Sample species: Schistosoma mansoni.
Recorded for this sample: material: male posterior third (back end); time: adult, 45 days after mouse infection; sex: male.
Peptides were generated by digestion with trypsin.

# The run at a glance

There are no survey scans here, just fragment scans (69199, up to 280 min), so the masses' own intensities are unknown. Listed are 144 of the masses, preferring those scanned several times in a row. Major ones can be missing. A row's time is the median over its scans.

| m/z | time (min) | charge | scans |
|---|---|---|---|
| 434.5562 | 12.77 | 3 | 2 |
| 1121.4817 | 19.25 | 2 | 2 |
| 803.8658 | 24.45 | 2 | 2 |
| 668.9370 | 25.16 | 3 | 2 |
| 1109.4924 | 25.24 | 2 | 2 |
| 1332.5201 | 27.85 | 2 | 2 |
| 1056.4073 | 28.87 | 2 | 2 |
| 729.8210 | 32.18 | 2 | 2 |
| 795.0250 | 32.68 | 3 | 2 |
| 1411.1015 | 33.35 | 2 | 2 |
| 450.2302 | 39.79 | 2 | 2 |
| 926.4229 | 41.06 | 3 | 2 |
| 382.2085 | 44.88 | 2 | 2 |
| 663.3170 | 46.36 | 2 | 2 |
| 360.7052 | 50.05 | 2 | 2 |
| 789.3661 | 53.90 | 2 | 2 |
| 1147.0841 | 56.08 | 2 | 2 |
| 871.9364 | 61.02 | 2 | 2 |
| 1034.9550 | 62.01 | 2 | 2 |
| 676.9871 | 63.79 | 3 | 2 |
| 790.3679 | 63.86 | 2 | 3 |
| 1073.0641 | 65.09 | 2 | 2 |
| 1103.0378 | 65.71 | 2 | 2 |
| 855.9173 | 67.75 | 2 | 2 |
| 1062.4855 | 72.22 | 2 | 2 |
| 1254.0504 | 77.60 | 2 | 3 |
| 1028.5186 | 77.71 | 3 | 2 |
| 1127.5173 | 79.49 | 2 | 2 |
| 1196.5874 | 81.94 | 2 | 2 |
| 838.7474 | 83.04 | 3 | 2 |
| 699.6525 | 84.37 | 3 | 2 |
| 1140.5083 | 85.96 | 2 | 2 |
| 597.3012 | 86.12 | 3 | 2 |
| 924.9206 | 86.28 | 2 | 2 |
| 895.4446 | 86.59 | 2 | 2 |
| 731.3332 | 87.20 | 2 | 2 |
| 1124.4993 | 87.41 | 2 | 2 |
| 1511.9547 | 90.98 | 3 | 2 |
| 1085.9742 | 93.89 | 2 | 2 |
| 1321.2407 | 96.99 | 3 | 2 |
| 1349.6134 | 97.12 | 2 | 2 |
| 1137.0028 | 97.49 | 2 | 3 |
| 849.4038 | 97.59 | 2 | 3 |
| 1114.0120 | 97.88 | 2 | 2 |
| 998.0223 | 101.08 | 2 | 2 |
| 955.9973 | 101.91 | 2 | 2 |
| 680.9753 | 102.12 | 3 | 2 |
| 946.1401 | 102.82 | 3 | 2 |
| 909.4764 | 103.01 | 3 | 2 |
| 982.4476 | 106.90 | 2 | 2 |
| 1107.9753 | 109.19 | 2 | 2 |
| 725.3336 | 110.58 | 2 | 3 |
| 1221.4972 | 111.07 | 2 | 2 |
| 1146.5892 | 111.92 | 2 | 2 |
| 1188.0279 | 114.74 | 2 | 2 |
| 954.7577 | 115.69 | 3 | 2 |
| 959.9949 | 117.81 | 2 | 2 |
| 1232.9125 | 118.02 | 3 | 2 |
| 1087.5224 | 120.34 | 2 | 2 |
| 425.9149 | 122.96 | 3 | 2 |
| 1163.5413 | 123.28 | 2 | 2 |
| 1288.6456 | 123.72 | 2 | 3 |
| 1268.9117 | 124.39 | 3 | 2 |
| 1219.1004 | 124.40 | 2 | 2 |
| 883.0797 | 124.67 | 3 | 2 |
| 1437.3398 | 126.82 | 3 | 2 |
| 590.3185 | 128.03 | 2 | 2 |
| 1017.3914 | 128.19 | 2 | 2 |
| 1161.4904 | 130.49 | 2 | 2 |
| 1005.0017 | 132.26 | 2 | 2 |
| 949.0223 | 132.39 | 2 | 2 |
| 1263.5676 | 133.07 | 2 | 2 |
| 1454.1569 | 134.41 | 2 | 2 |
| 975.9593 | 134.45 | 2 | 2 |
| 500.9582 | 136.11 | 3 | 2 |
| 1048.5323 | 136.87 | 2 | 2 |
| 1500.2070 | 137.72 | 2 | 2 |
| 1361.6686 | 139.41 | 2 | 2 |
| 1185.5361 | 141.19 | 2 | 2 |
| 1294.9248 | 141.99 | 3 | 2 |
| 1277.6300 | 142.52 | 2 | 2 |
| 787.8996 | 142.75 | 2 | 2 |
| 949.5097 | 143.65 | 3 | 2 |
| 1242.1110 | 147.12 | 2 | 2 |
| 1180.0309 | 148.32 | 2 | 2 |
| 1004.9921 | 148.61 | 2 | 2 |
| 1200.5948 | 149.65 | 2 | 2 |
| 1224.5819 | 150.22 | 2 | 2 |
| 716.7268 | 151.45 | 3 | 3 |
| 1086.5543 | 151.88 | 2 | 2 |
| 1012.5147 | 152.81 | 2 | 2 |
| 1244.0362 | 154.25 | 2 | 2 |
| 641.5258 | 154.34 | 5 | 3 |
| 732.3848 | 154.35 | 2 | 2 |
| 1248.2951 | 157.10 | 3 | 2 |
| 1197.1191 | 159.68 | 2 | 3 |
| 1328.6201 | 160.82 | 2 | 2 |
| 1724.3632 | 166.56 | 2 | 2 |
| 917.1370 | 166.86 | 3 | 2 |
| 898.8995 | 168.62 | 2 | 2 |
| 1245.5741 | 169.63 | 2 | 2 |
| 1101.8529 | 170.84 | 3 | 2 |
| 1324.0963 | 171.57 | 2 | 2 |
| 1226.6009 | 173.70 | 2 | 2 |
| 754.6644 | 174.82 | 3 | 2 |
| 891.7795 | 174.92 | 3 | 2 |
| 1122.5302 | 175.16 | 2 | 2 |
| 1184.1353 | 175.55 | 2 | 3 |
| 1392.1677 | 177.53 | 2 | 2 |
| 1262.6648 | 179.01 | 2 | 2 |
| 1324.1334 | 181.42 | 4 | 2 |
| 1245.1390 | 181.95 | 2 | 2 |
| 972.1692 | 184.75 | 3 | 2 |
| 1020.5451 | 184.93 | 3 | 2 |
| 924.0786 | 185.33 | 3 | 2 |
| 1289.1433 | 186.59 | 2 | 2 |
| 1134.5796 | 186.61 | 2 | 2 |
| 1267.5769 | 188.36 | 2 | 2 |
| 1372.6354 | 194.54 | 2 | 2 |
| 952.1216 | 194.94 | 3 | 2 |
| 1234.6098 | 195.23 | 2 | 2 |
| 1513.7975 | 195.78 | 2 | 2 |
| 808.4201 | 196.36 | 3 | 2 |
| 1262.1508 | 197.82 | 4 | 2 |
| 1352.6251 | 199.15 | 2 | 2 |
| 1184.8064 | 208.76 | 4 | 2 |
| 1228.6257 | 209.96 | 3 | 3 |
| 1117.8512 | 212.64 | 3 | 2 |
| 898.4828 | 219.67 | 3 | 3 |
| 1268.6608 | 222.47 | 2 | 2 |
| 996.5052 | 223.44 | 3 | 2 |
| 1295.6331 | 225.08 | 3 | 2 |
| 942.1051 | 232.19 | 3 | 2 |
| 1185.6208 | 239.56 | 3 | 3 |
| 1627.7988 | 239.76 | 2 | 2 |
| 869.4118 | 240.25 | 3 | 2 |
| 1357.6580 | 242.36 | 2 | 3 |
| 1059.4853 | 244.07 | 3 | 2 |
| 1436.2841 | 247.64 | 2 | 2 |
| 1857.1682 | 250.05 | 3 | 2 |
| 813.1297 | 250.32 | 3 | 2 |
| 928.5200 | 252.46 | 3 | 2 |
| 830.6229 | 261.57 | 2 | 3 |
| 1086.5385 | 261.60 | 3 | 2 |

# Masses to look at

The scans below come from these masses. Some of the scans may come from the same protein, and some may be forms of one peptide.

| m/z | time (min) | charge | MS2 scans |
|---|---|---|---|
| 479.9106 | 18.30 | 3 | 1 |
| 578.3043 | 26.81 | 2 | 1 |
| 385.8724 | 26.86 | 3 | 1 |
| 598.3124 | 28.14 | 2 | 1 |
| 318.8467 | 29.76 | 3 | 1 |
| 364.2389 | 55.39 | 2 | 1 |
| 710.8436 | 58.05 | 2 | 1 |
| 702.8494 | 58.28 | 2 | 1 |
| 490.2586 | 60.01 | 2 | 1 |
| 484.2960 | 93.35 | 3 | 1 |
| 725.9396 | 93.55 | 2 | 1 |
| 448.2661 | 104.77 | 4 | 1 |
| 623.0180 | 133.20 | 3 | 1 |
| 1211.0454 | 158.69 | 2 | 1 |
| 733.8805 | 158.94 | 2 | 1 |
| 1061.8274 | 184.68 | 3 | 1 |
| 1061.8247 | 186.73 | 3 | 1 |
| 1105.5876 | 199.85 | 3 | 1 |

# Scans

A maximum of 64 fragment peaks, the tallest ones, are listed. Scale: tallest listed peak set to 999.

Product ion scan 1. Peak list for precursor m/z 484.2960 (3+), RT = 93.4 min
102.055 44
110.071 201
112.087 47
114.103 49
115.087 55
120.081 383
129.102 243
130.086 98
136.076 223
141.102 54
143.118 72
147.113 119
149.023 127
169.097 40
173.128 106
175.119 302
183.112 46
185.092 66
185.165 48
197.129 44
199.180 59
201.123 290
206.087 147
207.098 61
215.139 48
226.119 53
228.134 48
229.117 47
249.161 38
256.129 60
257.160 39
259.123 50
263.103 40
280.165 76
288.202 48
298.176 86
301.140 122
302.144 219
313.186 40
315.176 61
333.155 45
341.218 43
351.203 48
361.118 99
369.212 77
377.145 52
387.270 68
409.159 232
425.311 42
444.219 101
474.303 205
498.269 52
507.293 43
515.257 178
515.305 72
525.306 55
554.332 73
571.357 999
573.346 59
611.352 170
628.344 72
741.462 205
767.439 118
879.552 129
Call: NKPASLVGIPSLVR - 0.99
Matched peaks:
ion	m/z
y5	571.357
y1	175.119
y4	474.303
y7	741.462
b6	611.352
b8	767.439
int(IPS)	298.176
int(PASL)	369.212
int(IPS-H2O)	280.165
y5-NH3	554.332
y3	387.270
int(PAS)	256.129
int(PASLVG)	525.306
b2-NH3	226.119
b5	498.269
R-NH3 immonium	112.087
y2-NH3	257.160

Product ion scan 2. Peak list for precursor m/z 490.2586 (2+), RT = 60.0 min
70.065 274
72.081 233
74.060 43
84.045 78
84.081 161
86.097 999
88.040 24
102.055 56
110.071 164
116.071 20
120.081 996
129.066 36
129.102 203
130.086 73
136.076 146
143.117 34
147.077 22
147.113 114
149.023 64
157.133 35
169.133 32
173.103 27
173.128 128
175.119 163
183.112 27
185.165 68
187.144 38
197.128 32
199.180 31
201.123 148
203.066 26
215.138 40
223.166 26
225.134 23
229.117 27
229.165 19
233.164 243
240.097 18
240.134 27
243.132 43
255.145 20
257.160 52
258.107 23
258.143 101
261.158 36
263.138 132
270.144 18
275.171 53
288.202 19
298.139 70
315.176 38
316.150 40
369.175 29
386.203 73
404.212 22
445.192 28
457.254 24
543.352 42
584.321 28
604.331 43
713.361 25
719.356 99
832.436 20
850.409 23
Call: FLDSLEQK - 0.99
Matched peaks:
ion	m/z
L/I immonium	86.097
F immonium	120.081
a2	233.164
y1-H2O	129.102
K-NH3 immonium	84.081
int(SL)	201.123
int(SL-CO)	173.128
y1	147.113
y2-NH3	258.143
y6	719.356
E-H2O immonium	84.045
y1-NH3	130.086
y3-H2O	386.203
int(LDS-H2O)	298.139
E immonium	102.055
y2	275.171
y2-H2O	257.160
y5	604.331
int(LE)	243.132
int(LDS)	316.150
int(LE-CO)	215.138
b2	261.158
int(DSLE)	445.192
int(SL-H2O)	183.112
int(LD)	229.117
int(DS)	203.066
D immonium	88.040
int(EQ)	258.107
y3	404.212
y7	832.436
int(EQ-H2O)	240.097

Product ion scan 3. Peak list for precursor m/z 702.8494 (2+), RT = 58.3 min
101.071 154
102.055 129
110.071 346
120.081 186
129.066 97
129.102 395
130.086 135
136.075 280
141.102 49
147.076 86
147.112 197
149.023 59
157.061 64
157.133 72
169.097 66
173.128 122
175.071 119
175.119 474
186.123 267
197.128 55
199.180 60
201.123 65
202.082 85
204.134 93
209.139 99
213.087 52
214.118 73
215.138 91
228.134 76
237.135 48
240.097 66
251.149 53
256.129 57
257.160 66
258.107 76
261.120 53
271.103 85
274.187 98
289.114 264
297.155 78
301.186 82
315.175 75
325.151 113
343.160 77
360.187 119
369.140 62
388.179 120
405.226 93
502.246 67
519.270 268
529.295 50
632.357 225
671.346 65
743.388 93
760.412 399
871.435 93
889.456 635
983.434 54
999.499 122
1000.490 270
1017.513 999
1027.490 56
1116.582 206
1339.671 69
Call: SSNVQEQINMVR - 0.99
Matched peaks:
ion	m/z
y8	1017.513
y7	889.456
y1	175.119
y6	760.412
y8-NH3	1000.490
y4	519.270
int(NV-CO)	186.123
b3	289.114
y5	632.357
y9	1116.582
Q immonium	101.071
E immonium	102.055
y8-H2O	999.499
b4	388.179
b2	175.071
a4	360.187
y2	274.187
y3	405.226
y6-NH3	743.388
a2	147.076
b3-H2O	271.103
int(SN)	202.082
int(VQ)	228.134
int(QE)	258.107
int(NV)	214.118
y4-NH3	502.246
int(QE-H2O)	240.097
y2-NH3	257.160
b2-H2O	157.061
b9-NH3	983.434
a3	261.120

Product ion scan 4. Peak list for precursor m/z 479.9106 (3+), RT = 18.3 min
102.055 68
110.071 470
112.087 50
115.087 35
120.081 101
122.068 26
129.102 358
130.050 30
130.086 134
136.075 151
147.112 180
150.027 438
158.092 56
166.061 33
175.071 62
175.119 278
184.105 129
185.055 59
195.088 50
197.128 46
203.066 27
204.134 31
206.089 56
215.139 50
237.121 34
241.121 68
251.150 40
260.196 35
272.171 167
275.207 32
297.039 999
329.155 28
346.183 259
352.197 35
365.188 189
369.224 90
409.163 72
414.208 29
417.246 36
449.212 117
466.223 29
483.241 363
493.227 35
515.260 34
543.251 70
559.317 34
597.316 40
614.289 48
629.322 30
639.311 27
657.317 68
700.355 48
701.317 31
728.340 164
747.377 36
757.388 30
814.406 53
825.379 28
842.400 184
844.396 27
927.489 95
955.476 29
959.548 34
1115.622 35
Call: ELREEANLHGNR - 0.90
Matched peaks:
ion	m/z
H immonium	110.071
y4	483.241
y1	175.119
y3	346.183
b7	842.400
a8	927.489
a1	102.055
b5	657.317
y1-NH3	158.092
a7	814.406
a2	215.139
R-NH3 immonium	112.087
a5	629.322
b8	955.476
b7-NH3	825.379
y3-NH3	329.155
b5-H2O	639.311

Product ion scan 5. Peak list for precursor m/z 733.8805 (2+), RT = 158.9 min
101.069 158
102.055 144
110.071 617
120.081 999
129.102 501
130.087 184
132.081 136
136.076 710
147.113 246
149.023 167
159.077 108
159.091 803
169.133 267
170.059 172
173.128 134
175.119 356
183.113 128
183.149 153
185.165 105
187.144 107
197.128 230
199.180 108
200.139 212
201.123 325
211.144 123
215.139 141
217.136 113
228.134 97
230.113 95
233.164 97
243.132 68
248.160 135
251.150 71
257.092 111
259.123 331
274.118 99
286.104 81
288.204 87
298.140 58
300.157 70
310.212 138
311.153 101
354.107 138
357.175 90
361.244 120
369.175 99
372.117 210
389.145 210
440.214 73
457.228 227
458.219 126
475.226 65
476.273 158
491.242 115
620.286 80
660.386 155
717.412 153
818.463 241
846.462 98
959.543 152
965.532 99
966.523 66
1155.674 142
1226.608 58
Call: WSDLFTGAIDLTK - 0.99
Matched peaks:
ion	m/z
F immonium	120.081
W immonium	159.091
y1-H2O	129.102
y1	147.113
y8	818.463
b3	389.145
y1-NH3	130.087
y4	476.273
y6	660.386
y7	717.412
y2	248.160
y3	361.244
y9	965.532
b2	274.118
int(TGA)	230.113
int(GAID)	357.175
int(AID)	300.157

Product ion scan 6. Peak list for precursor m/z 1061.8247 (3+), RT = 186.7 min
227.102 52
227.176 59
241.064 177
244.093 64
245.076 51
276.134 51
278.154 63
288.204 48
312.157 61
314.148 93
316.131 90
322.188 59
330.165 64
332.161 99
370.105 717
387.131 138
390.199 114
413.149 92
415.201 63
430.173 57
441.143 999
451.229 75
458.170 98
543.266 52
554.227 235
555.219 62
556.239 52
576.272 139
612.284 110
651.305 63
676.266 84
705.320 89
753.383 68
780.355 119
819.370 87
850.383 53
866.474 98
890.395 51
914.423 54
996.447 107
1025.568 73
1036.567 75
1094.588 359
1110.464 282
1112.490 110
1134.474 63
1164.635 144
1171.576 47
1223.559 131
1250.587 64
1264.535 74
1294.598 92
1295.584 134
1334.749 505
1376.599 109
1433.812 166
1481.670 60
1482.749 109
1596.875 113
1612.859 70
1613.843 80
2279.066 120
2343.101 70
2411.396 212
Call: ALHAEEESENLAGELTILEDEANEWNEK - 0.90
Matched peaks:
ion	m/z
b10	1110.464
y4	576.272
b24-H2O++	1295.584
b11	1223.559
b7	780.355
y3	390.199
b11++	612.284
y11	1376.599
b12	1294.598
y5	705.320
y6	819.370
int(LHAE)	451.229
y9	1134.474
b6	651.305
b3	322.188
int(NEW)	430.173
y7	890.395

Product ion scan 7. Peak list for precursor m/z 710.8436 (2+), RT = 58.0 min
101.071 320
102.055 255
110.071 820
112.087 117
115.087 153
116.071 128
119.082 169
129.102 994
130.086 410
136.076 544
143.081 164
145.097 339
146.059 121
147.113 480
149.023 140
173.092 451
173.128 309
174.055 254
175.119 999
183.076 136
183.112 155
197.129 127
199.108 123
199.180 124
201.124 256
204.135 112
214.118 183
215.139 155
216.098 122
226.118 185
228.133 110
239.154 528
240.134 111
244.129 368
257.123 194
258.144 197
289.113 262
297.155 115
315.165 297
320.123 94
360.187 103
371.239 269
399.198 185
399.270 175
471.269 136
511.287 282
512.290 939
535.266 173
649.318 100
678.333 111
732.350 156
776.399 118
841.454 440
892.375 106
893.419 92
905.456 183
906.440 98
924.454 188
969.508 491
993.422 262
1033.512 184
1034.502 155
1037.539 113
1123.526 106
Against scan 3, this peptide measures about 15.99 Da heavier. Recurring here: that scan's b3 and y1. Moved by the same mass: scan 3's y4 to 535.266, y6 to 776.399, y7 to 905.456, y8 to 1033.512.
Call: SSNVQEQINM[Oxidation]VR - 0.90
Matched peaks:
ion	m/z
y1	175.119
y8-CH4SO	969.508
y7-CH4SO	841.454
Q immonium	101.071
b3	289.113
E immonium	102.055
y8	1033.512
y7	905.456
y4	535.266
y4-CH4SO	471.269
y6	776.399
R-NH3 immonium	112.087

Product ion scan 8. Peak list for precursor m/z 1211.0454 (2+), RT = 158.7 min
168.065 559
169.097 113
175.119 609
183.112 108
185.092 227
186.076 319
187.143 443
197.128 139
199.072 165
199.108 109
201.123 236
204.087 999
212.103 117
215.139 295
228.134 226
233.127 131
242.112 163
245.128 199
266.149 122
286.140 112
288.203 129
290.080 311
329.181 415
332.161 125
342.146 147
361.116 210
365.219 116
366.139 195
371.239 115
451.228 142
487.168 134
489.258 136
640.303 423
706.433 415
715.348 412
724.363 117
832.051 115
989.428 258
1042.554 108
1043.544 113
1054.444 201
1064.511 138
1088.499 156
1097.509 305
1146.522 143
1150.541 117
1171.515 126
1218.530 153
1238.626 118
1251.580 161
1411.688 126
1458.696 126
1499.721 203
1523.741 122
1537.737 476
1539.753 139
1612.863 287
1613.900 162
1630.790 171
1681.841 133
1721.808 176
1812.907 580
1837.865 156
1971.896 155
Call: no peptide assigned

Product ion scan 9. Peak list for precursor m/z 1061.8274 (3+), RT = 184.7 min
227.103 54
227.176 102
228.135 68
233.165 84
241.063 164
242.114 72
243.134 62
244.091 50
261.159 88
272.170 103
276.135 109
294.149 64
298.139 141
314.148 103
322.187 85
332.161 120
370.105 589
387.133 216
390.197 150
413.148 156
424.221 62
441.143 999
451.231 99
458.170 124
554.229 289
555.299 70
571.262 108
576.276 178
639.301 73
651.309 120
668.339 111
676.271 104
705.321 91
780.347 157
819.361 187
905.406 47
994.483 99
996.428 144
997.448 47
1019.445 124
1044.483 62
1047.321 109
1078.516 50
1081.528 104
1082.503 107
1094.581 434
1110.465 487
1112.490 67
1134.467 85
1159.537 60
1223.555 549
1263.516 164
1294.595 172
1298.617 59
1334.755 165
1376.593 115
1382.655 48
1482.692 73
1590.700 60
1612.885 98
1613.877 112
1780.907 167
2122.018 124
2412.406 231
The same precursor as scan 6, but 2 min earlier. Recurring here: that scan's b11, b12, y3, y4, y5, y6, y9 and y11.
Call: ALHAEEESENLAGELTILEDEANEWNEK - 0.98
Matched peaks:
ion	m/z
b11	1223.555
b10	1110.465
y6	819.361
y4	576.276
b12	1294.595
y10	1263.516
b7	780.347
y3	390.197
b9	996.428
y8	1019.445
b6	651.309
y11	1376.593
int(LHAE)	451.231
y5	705.321
y9	1134.467
b3	322.187
y13	1590.700

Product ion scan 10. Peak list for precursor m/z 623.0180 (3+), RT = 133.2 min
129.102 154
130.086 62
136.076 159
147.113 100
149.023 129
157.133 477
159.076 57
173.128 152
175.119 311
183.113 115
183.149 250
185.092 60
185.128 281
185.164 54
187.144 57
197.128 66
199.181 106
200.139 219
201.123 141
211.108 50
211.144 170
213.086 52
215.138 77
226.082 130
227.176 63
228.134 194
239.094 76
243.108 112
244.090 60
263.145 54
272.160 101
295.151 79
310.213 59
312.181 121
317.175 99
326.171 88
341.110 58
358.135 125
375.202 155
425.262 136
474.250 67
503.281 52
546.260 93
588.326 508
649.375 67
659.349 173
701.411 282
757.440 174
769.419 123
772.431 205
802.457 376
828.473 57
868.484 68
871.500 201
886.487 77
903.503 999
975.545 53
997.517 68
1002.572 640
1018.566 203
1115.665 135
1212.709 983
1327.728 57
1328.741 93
Call: ALLNQDPIVTTIYLHR - 0.99
Matched peaks:
ion	m/z
y7	903.503
y10	1212.709
y8	1002.572
y4	588.326
a2	157.133
y6	802.457
y1	175.119
y5	701.411
b2	185.128
int(PI-CO)	183.149
int(LN-CO)	200.139
int(LN)	228.134
int(PI)	211.144
Y immonium	136.076
int(VT-CO)	173.128
int(VT)	201.123
y3	425.262
y9	1115.665
int(NQD)	358.135
y2	312.181
int(VT-H2O)	183.113
int(NQ)	243.108
int(LL-CO)	199.181
int(DPI)	326.171
y2-NH3	295.151
int(TI)	215.138
int(TI-H2O)	197.128
int(LL)	227.176
int(DP-CO)	185.092
int(PIV)	310.213
int(TI-CO)	187.144
y11	1327.728
int(DP)	213.086

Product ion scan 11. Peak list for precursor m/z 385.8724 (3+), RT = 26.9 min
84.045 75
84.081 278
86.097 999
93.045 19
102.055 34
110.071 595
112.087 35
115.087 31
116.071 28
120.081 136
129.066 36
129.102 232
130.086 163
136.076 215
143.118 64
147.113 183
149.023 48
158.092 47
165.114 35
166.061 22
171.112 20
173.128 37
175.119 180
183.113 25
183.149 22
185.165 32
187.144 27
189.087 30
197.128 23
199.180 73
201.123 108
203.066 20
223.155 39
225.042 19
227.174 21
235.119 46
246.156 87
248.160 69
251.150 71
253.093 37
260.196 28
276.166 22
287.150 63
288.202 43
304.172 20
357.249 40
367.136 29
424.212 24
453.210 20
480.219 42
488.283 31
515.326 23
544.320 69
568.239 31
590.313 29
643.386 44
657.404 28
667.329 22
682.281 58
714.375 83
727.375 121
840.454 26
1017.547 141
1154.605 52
Call: LSDLHDNITK - 0.99
Matched peaks:
ion	m/z
L/I immonium	86.097
H immonium	110.071
K-NH3 immonium	84.081
y1-H2O	129.102
y1	147.113
y1-NH3	130.086
y6	727.375
b2	201.123
int(LH)	251.150
y2	248.160
y5-NH3++	287.150
int(LHDN)	480.219
int(LH-CO)	223.155
a2	173.128
int(HD)	253.093
int(HDN)	367.136
y5	590.313
y2-NH3++	116.071
y7	840.454
b2-H2O	183.113
int(SD)	203.066
int(SDLH)	453.210

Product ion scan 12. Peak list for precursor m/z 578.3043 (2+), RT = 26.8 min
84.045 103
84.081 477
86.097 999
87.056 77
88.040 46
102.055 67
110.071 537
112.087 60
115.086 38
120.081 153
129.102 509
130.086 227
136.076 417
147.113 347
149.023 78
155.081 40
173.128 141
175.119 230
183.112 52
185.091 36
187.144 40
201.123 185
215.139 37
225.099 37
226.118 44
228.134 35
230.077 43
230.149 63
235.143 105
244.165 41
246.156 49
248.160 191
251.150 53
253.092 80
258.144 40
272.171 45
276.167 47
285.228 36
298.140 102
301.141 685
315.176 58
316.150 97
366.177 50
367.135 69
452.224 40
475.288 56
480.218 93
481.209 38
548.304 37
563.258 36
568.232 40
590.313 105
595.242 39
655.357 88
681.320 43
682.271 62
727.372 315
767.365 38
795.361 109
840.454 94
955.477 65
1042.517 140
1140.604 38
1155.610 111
Same neutral mass as scan 11, at another charge and at about the same time. Shared peaks include that scan's b2, y1, y2, y5, y6 and y7.
Call: LSDLHDNITK - 0.99
Matched peaks:
ion	m/z
L/I immonium	86.097
H immonium	110.071
y1-H2O	129.102
K-NH3 immonium	84.081
y1	147.113
y6	727.372
y1-NH3	130.086
y2	248.160
b2	201.123
a2	173.128
y9	1042.517
b7	795.361
y5	590.313
b3-H2O	298.140
b3	316.150
y7	840.454
int(LHDN)	480.218
int(HD)	253.092
N immonium	87.056
int(HDN)	367.135
y8	955.477
y2-H2O	230.149
y4	475.288
int(LH)	251.150
b2-H2O	183.112
int(DLH)	366.177
D immonium	88.040
int(DN)	230.077
b6	681.320
int(IT-CO)	187.144
a7	767.365
int(IT)	215.139
int(HD-CO)	225.099
int(NI)	228.134

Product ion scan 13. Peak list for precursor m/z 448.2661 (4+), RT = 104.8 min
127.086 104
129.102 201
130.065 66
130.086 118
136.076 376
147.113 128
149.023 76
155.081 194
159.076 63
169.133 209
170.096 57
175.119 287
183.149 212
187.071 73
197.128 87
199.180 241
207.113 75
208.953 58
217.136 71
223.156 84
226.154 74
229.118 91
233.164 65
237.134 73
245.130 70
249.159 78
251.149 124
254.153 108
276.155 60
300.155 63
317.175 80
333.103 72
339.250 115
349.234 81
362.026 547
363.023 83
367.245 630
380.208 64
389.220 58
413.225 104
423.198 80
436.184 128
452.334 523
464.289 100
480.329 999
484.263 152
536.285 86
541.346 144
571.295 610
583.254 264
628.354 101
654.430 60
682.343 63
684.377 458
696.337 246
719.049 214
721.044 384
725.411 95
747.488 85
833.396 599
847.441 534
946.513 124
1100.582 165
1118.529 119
Call: RPLIPIGPVYLSATHR - 0.99
Matched peaks:
ion	m/z
b4	480.329
b3	367.245
y5	571.295
y7	847.441
a4	452.334
y6	684.377
Y immonium	136.076
y1	175.119
int(PV-CO)	169.133
int(GP)	155.081
y10	1100.582
y4	484.263
y8	946.513
a3	339.250
int(GP-CO)	127.086
y3	413.225
int(PIGPV)	464.289
int(PV)	197.128
b7	747.488
b3-H2O	349.234
b2-NH3	237.134
int(SA)	159.076

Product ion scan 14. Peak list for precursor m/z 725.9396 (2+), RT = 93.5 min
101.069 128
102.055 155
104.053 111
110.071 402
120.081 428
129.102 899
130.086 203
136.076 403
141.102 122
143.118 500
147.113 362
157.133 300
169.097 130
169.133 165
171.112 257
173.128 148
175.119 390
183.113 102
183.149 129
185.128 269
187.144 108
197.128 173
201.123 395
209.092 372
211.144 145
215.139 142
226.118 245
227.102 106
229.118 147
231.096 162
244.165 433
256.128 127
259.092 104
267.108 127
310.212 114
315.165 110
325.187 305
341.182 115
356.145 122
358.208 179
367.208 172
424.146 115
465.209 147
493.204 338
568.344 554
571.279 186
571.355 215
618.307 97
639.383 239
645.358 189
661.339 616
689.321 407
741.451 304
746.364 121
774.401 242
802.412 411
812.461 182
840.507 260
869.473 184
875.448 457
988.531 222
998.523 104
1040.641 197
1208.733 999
Same neutral mass as scan 1, at another charge and at about the same time. Recurring here: scan 1's y1, y5 and y7.
Call: NKPASLVGIPSLVR - 0.90
Matched peaks:
ion	m/z
y12	1208.733
y1	175.119
y7	741.451
b2-NH3	226.118
y5	571.355
y10	1040.641

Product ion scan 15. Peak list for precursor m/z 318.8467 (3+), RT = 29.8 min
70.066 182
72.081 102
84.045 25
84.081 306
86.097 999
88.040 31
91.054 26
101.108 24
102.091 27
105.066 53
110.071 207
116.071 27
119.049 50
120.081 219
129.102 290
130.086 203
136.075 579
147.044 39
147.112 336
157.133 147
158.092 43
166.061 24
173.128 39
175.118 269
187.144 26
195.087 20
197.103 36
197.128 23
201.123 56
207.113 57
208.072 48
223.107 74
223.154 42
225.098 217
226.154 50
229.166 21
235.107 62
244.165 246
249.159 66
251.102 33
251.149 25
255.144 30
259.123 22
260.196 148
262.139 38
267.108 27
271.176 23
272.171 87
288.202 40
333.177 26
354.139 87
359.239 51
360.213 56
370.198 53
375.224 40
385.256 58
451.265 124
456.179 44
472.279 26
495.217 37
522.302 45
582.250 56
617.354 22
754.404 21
Call: LSHELDLK - 0.99
Matched peaks:
ion	m/z
L/I immonium	86.097
y1	147.112
K-NH3 immonium	84.081
y1-H2O	129.102
H immonium	110.071
y1-NH3	130.086
y2	260.196
int(SHE)	354.139
b2	201.123
y3	375.224
a2	173.128
int(HELD)	495.217
D immonium	88.040
E-H2O immonium	84.045
K immonium	101.108
y5	617.354
y6	754.404

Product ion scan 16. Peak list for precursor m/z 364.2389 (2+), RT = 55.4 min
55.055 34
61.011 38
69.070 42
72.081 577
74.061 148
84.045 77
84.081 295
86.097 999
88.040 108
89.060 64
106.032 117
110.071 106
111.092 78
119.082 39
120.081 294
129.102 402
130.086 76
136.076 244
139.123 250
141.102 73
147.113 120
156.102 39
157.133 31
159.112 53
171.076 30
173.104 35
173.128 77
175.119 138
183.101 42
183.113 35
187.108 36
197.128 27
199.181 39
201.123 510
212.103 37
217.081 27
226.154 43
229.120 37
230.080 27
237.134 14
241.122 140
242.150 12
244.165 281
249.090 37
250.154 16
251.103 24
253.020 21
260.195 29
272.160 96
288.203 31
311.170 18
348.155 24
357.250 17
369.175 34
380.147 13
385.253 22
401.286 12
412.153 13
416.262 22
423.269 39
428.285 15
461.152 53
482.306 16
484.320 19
Call: VSLAIPK - 0.99
Matched peaks:
ion	m/z
L/I immonium	86.097
V immonium	72.081
y1-H2O	129.102
K-NH3 immonium	84.081
y2	244.165
y1	147.113
int(SLA)	272.160
y1-NH3	130.086
a2	159.112
y2-H2O	226.154
b2	187.108
y3	357.250
y4	428.285

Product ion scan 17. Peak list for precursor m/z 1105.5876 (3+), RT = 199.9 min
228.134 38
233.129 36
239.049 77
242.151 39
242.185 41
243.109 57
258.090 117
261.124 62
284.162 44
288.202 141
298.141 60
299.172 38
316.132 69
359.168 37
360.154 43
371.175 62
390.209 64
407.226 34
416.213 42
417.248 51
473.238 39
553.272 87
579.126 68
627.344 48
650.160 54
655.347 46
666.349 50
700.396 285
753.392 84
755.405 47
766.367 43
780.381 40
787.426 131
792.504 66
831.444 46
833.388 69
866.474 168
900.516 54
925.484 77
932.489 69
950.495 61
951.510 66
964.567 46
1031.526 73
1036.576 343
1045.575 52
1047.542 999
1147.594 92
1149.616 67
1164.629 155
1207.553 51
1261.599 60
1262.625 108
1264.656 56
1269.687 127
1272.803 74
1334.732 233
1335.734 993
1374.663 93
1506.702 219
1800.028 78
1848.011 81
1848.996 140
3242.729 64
Call: TLNSPDFLKPILNQLIDENTPYSPSVELR isolated at M+1 - 0.85
Matched peaks:
ion	m/z
y9	1047.542
y6	700.396
y23-H2O++	1334.732
y13	1506.702
y2	288.202
y7	787.426
y11	1262.625
y12-NH3	1374.663
y8-H2O	932.489
y20++	1149.616
y8	950.495
y3	417.248
int(PSV)	284.162
int(PDF)	360.154
b4	416.213
int(PDFL)	473.238

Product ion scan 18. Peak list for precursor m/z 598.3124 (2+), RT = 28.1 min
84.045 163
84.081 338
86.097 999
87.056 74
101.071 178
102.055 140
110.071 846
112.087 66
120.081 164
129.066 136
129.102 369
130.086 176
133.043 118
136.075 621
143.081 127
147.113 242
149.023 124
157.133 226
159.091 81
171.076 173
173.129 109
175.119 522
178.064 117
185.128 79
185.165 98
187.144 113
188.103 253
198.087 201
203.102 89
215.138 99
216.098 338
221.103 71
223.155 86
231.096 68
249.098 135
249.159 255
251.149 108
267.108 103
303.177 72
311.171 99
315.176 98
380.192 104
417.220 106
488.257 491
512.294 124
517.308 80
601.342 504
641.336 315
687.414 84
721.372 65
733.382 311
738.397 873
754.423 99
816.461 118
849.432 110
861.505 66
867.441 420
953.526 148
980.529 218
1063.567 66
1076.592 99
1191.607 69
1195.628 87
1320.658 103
Call: NTLEHLANQR - 0.99
Matched peaks:
ion	m/z
L/I immonium	86.097
y6	738.397
H immonium	110.071
y1	175.119
y5	601.342
y4	488.257
y7	867.441
b2	216.098
a2	188.103
int(LA-CO)	157.133
y8	980.529
b2-H2O	198.087
Q immonium	101.071
E-H2O immonium	84.045
E immonium	102.055
int(EH-H2O)	249.098
int(TL-CO)	187.144
y7-H2O	849.432
int(HL)	251.149
y3	417.220
int(LEH)	380.192
int(EH)	267.108
b3-H2O	311.171
int(TL)	215.138
int(HL-CO)	223.155
int(LA)	185.128
a1	87.056
y2	303.177
R-NH3 immonium	112.087
y9-H2O	1063.567
y6-NH3	721.372

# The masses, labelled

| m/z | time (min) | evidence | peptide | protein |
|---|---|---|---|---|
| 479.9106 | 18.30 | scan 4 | ELREEANLHGNR | Tropomyosin, putative (G4M1N6) |
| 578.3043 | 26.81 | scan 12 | LSDLHDNITK | Tropomyosin, putative (G4M1N6) |
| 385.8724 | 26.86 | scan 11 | LSDLHDNITK | Tropomyosin, putative (G4M1N6) |
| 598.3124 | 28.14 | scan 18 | NTLEHLANQR | Gamma-glutamyltransferase-like protein 3 (T03 family) (A0A3Q0KIW6) |
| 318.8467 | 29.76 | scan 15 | LSHELDLK | Tropomyosin, putative (G4M1N6) |
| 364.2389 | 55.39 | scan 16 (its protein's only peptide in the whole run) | VSLAIPK | tRNA selenocysteine-associated protein 1 (G4VNR3) (rests on one peptide) |
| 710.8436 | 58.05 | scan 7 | SSNVQEQINM[Oxidation]VR | Tropomyosin, putative (G4M1N6) |
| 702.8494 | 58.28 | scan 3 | SSNVQEQINMVR | Tropomyosin, putative (G4M1N6) |
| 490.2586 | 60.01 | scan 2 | FLDSLEQK | Tropomyosin, putative (G4M1N6) |
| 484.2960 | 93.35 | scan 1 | NKPASLVGIPSLVR | Gamma-glutamyltransferase-like protein 3 (T03 family) (A0A3Q0KIW6) |
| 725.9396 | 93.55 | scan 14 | NKPASLVGIPSLVR | Gamma-glutamyltransferase-like protein 3 (T03 family) (A0A3Q0KIW6) |
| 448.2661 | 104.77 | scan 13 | RPLIPIGPVYLSATHR | Gamma-glutamyltransferase-like protein 3 (T03 family) (A0A3Q0KIW6) |
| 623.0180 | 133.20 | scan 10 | ALLNQDPIVTTIYLHR | Gamma-glutamyltransferase-like protein 3 (T03 family) (A0A3Q0KIW6) |
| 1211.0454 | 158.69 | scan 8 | unknown | - |
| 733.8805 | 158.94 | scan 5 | WSDLFTGAIDLTK | Gamma-glutamyltransferase-like protein 3 (T03 family) (A0A3Q0KIW6) |
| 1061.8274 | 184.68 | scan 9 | ALHAEEESENLAGELTILEDEANEWNEK | Tropomyosin, putative (G4M1N6) |
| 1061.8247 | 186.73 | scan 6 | ALHAEEESENLAGELTILEDEANEWNEK | Tropomyosin, putative (G4M1N6) |
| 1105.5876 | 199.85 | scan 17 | TLNSPDFLKPILNQLIDENTPYSPSVELR isolated at M+1 | Gamma-glutamyltransferase-like protein 3 (T03 family) (A0A3Q0KIW6) |

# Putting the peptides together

- Scans 1, 5, 10, 13, 14, 17 and 18: 6 peptides of Gamma-glutamyltransferase-like protein 3 (T03 family) (A0A3Q0KIW6). These scans cover residues 175-188, 202-214, 232-270, 355-370 and 499-514 of its 681 residues.
- Scans 2, 3, 4, 6, 7, 9, 11, 12 and 15: 6 peptides of Tropomyosin, putative (G4M1N6). These scans cover residues 11-28, 52-59, 153-164 and 200-239 of its 245 residues.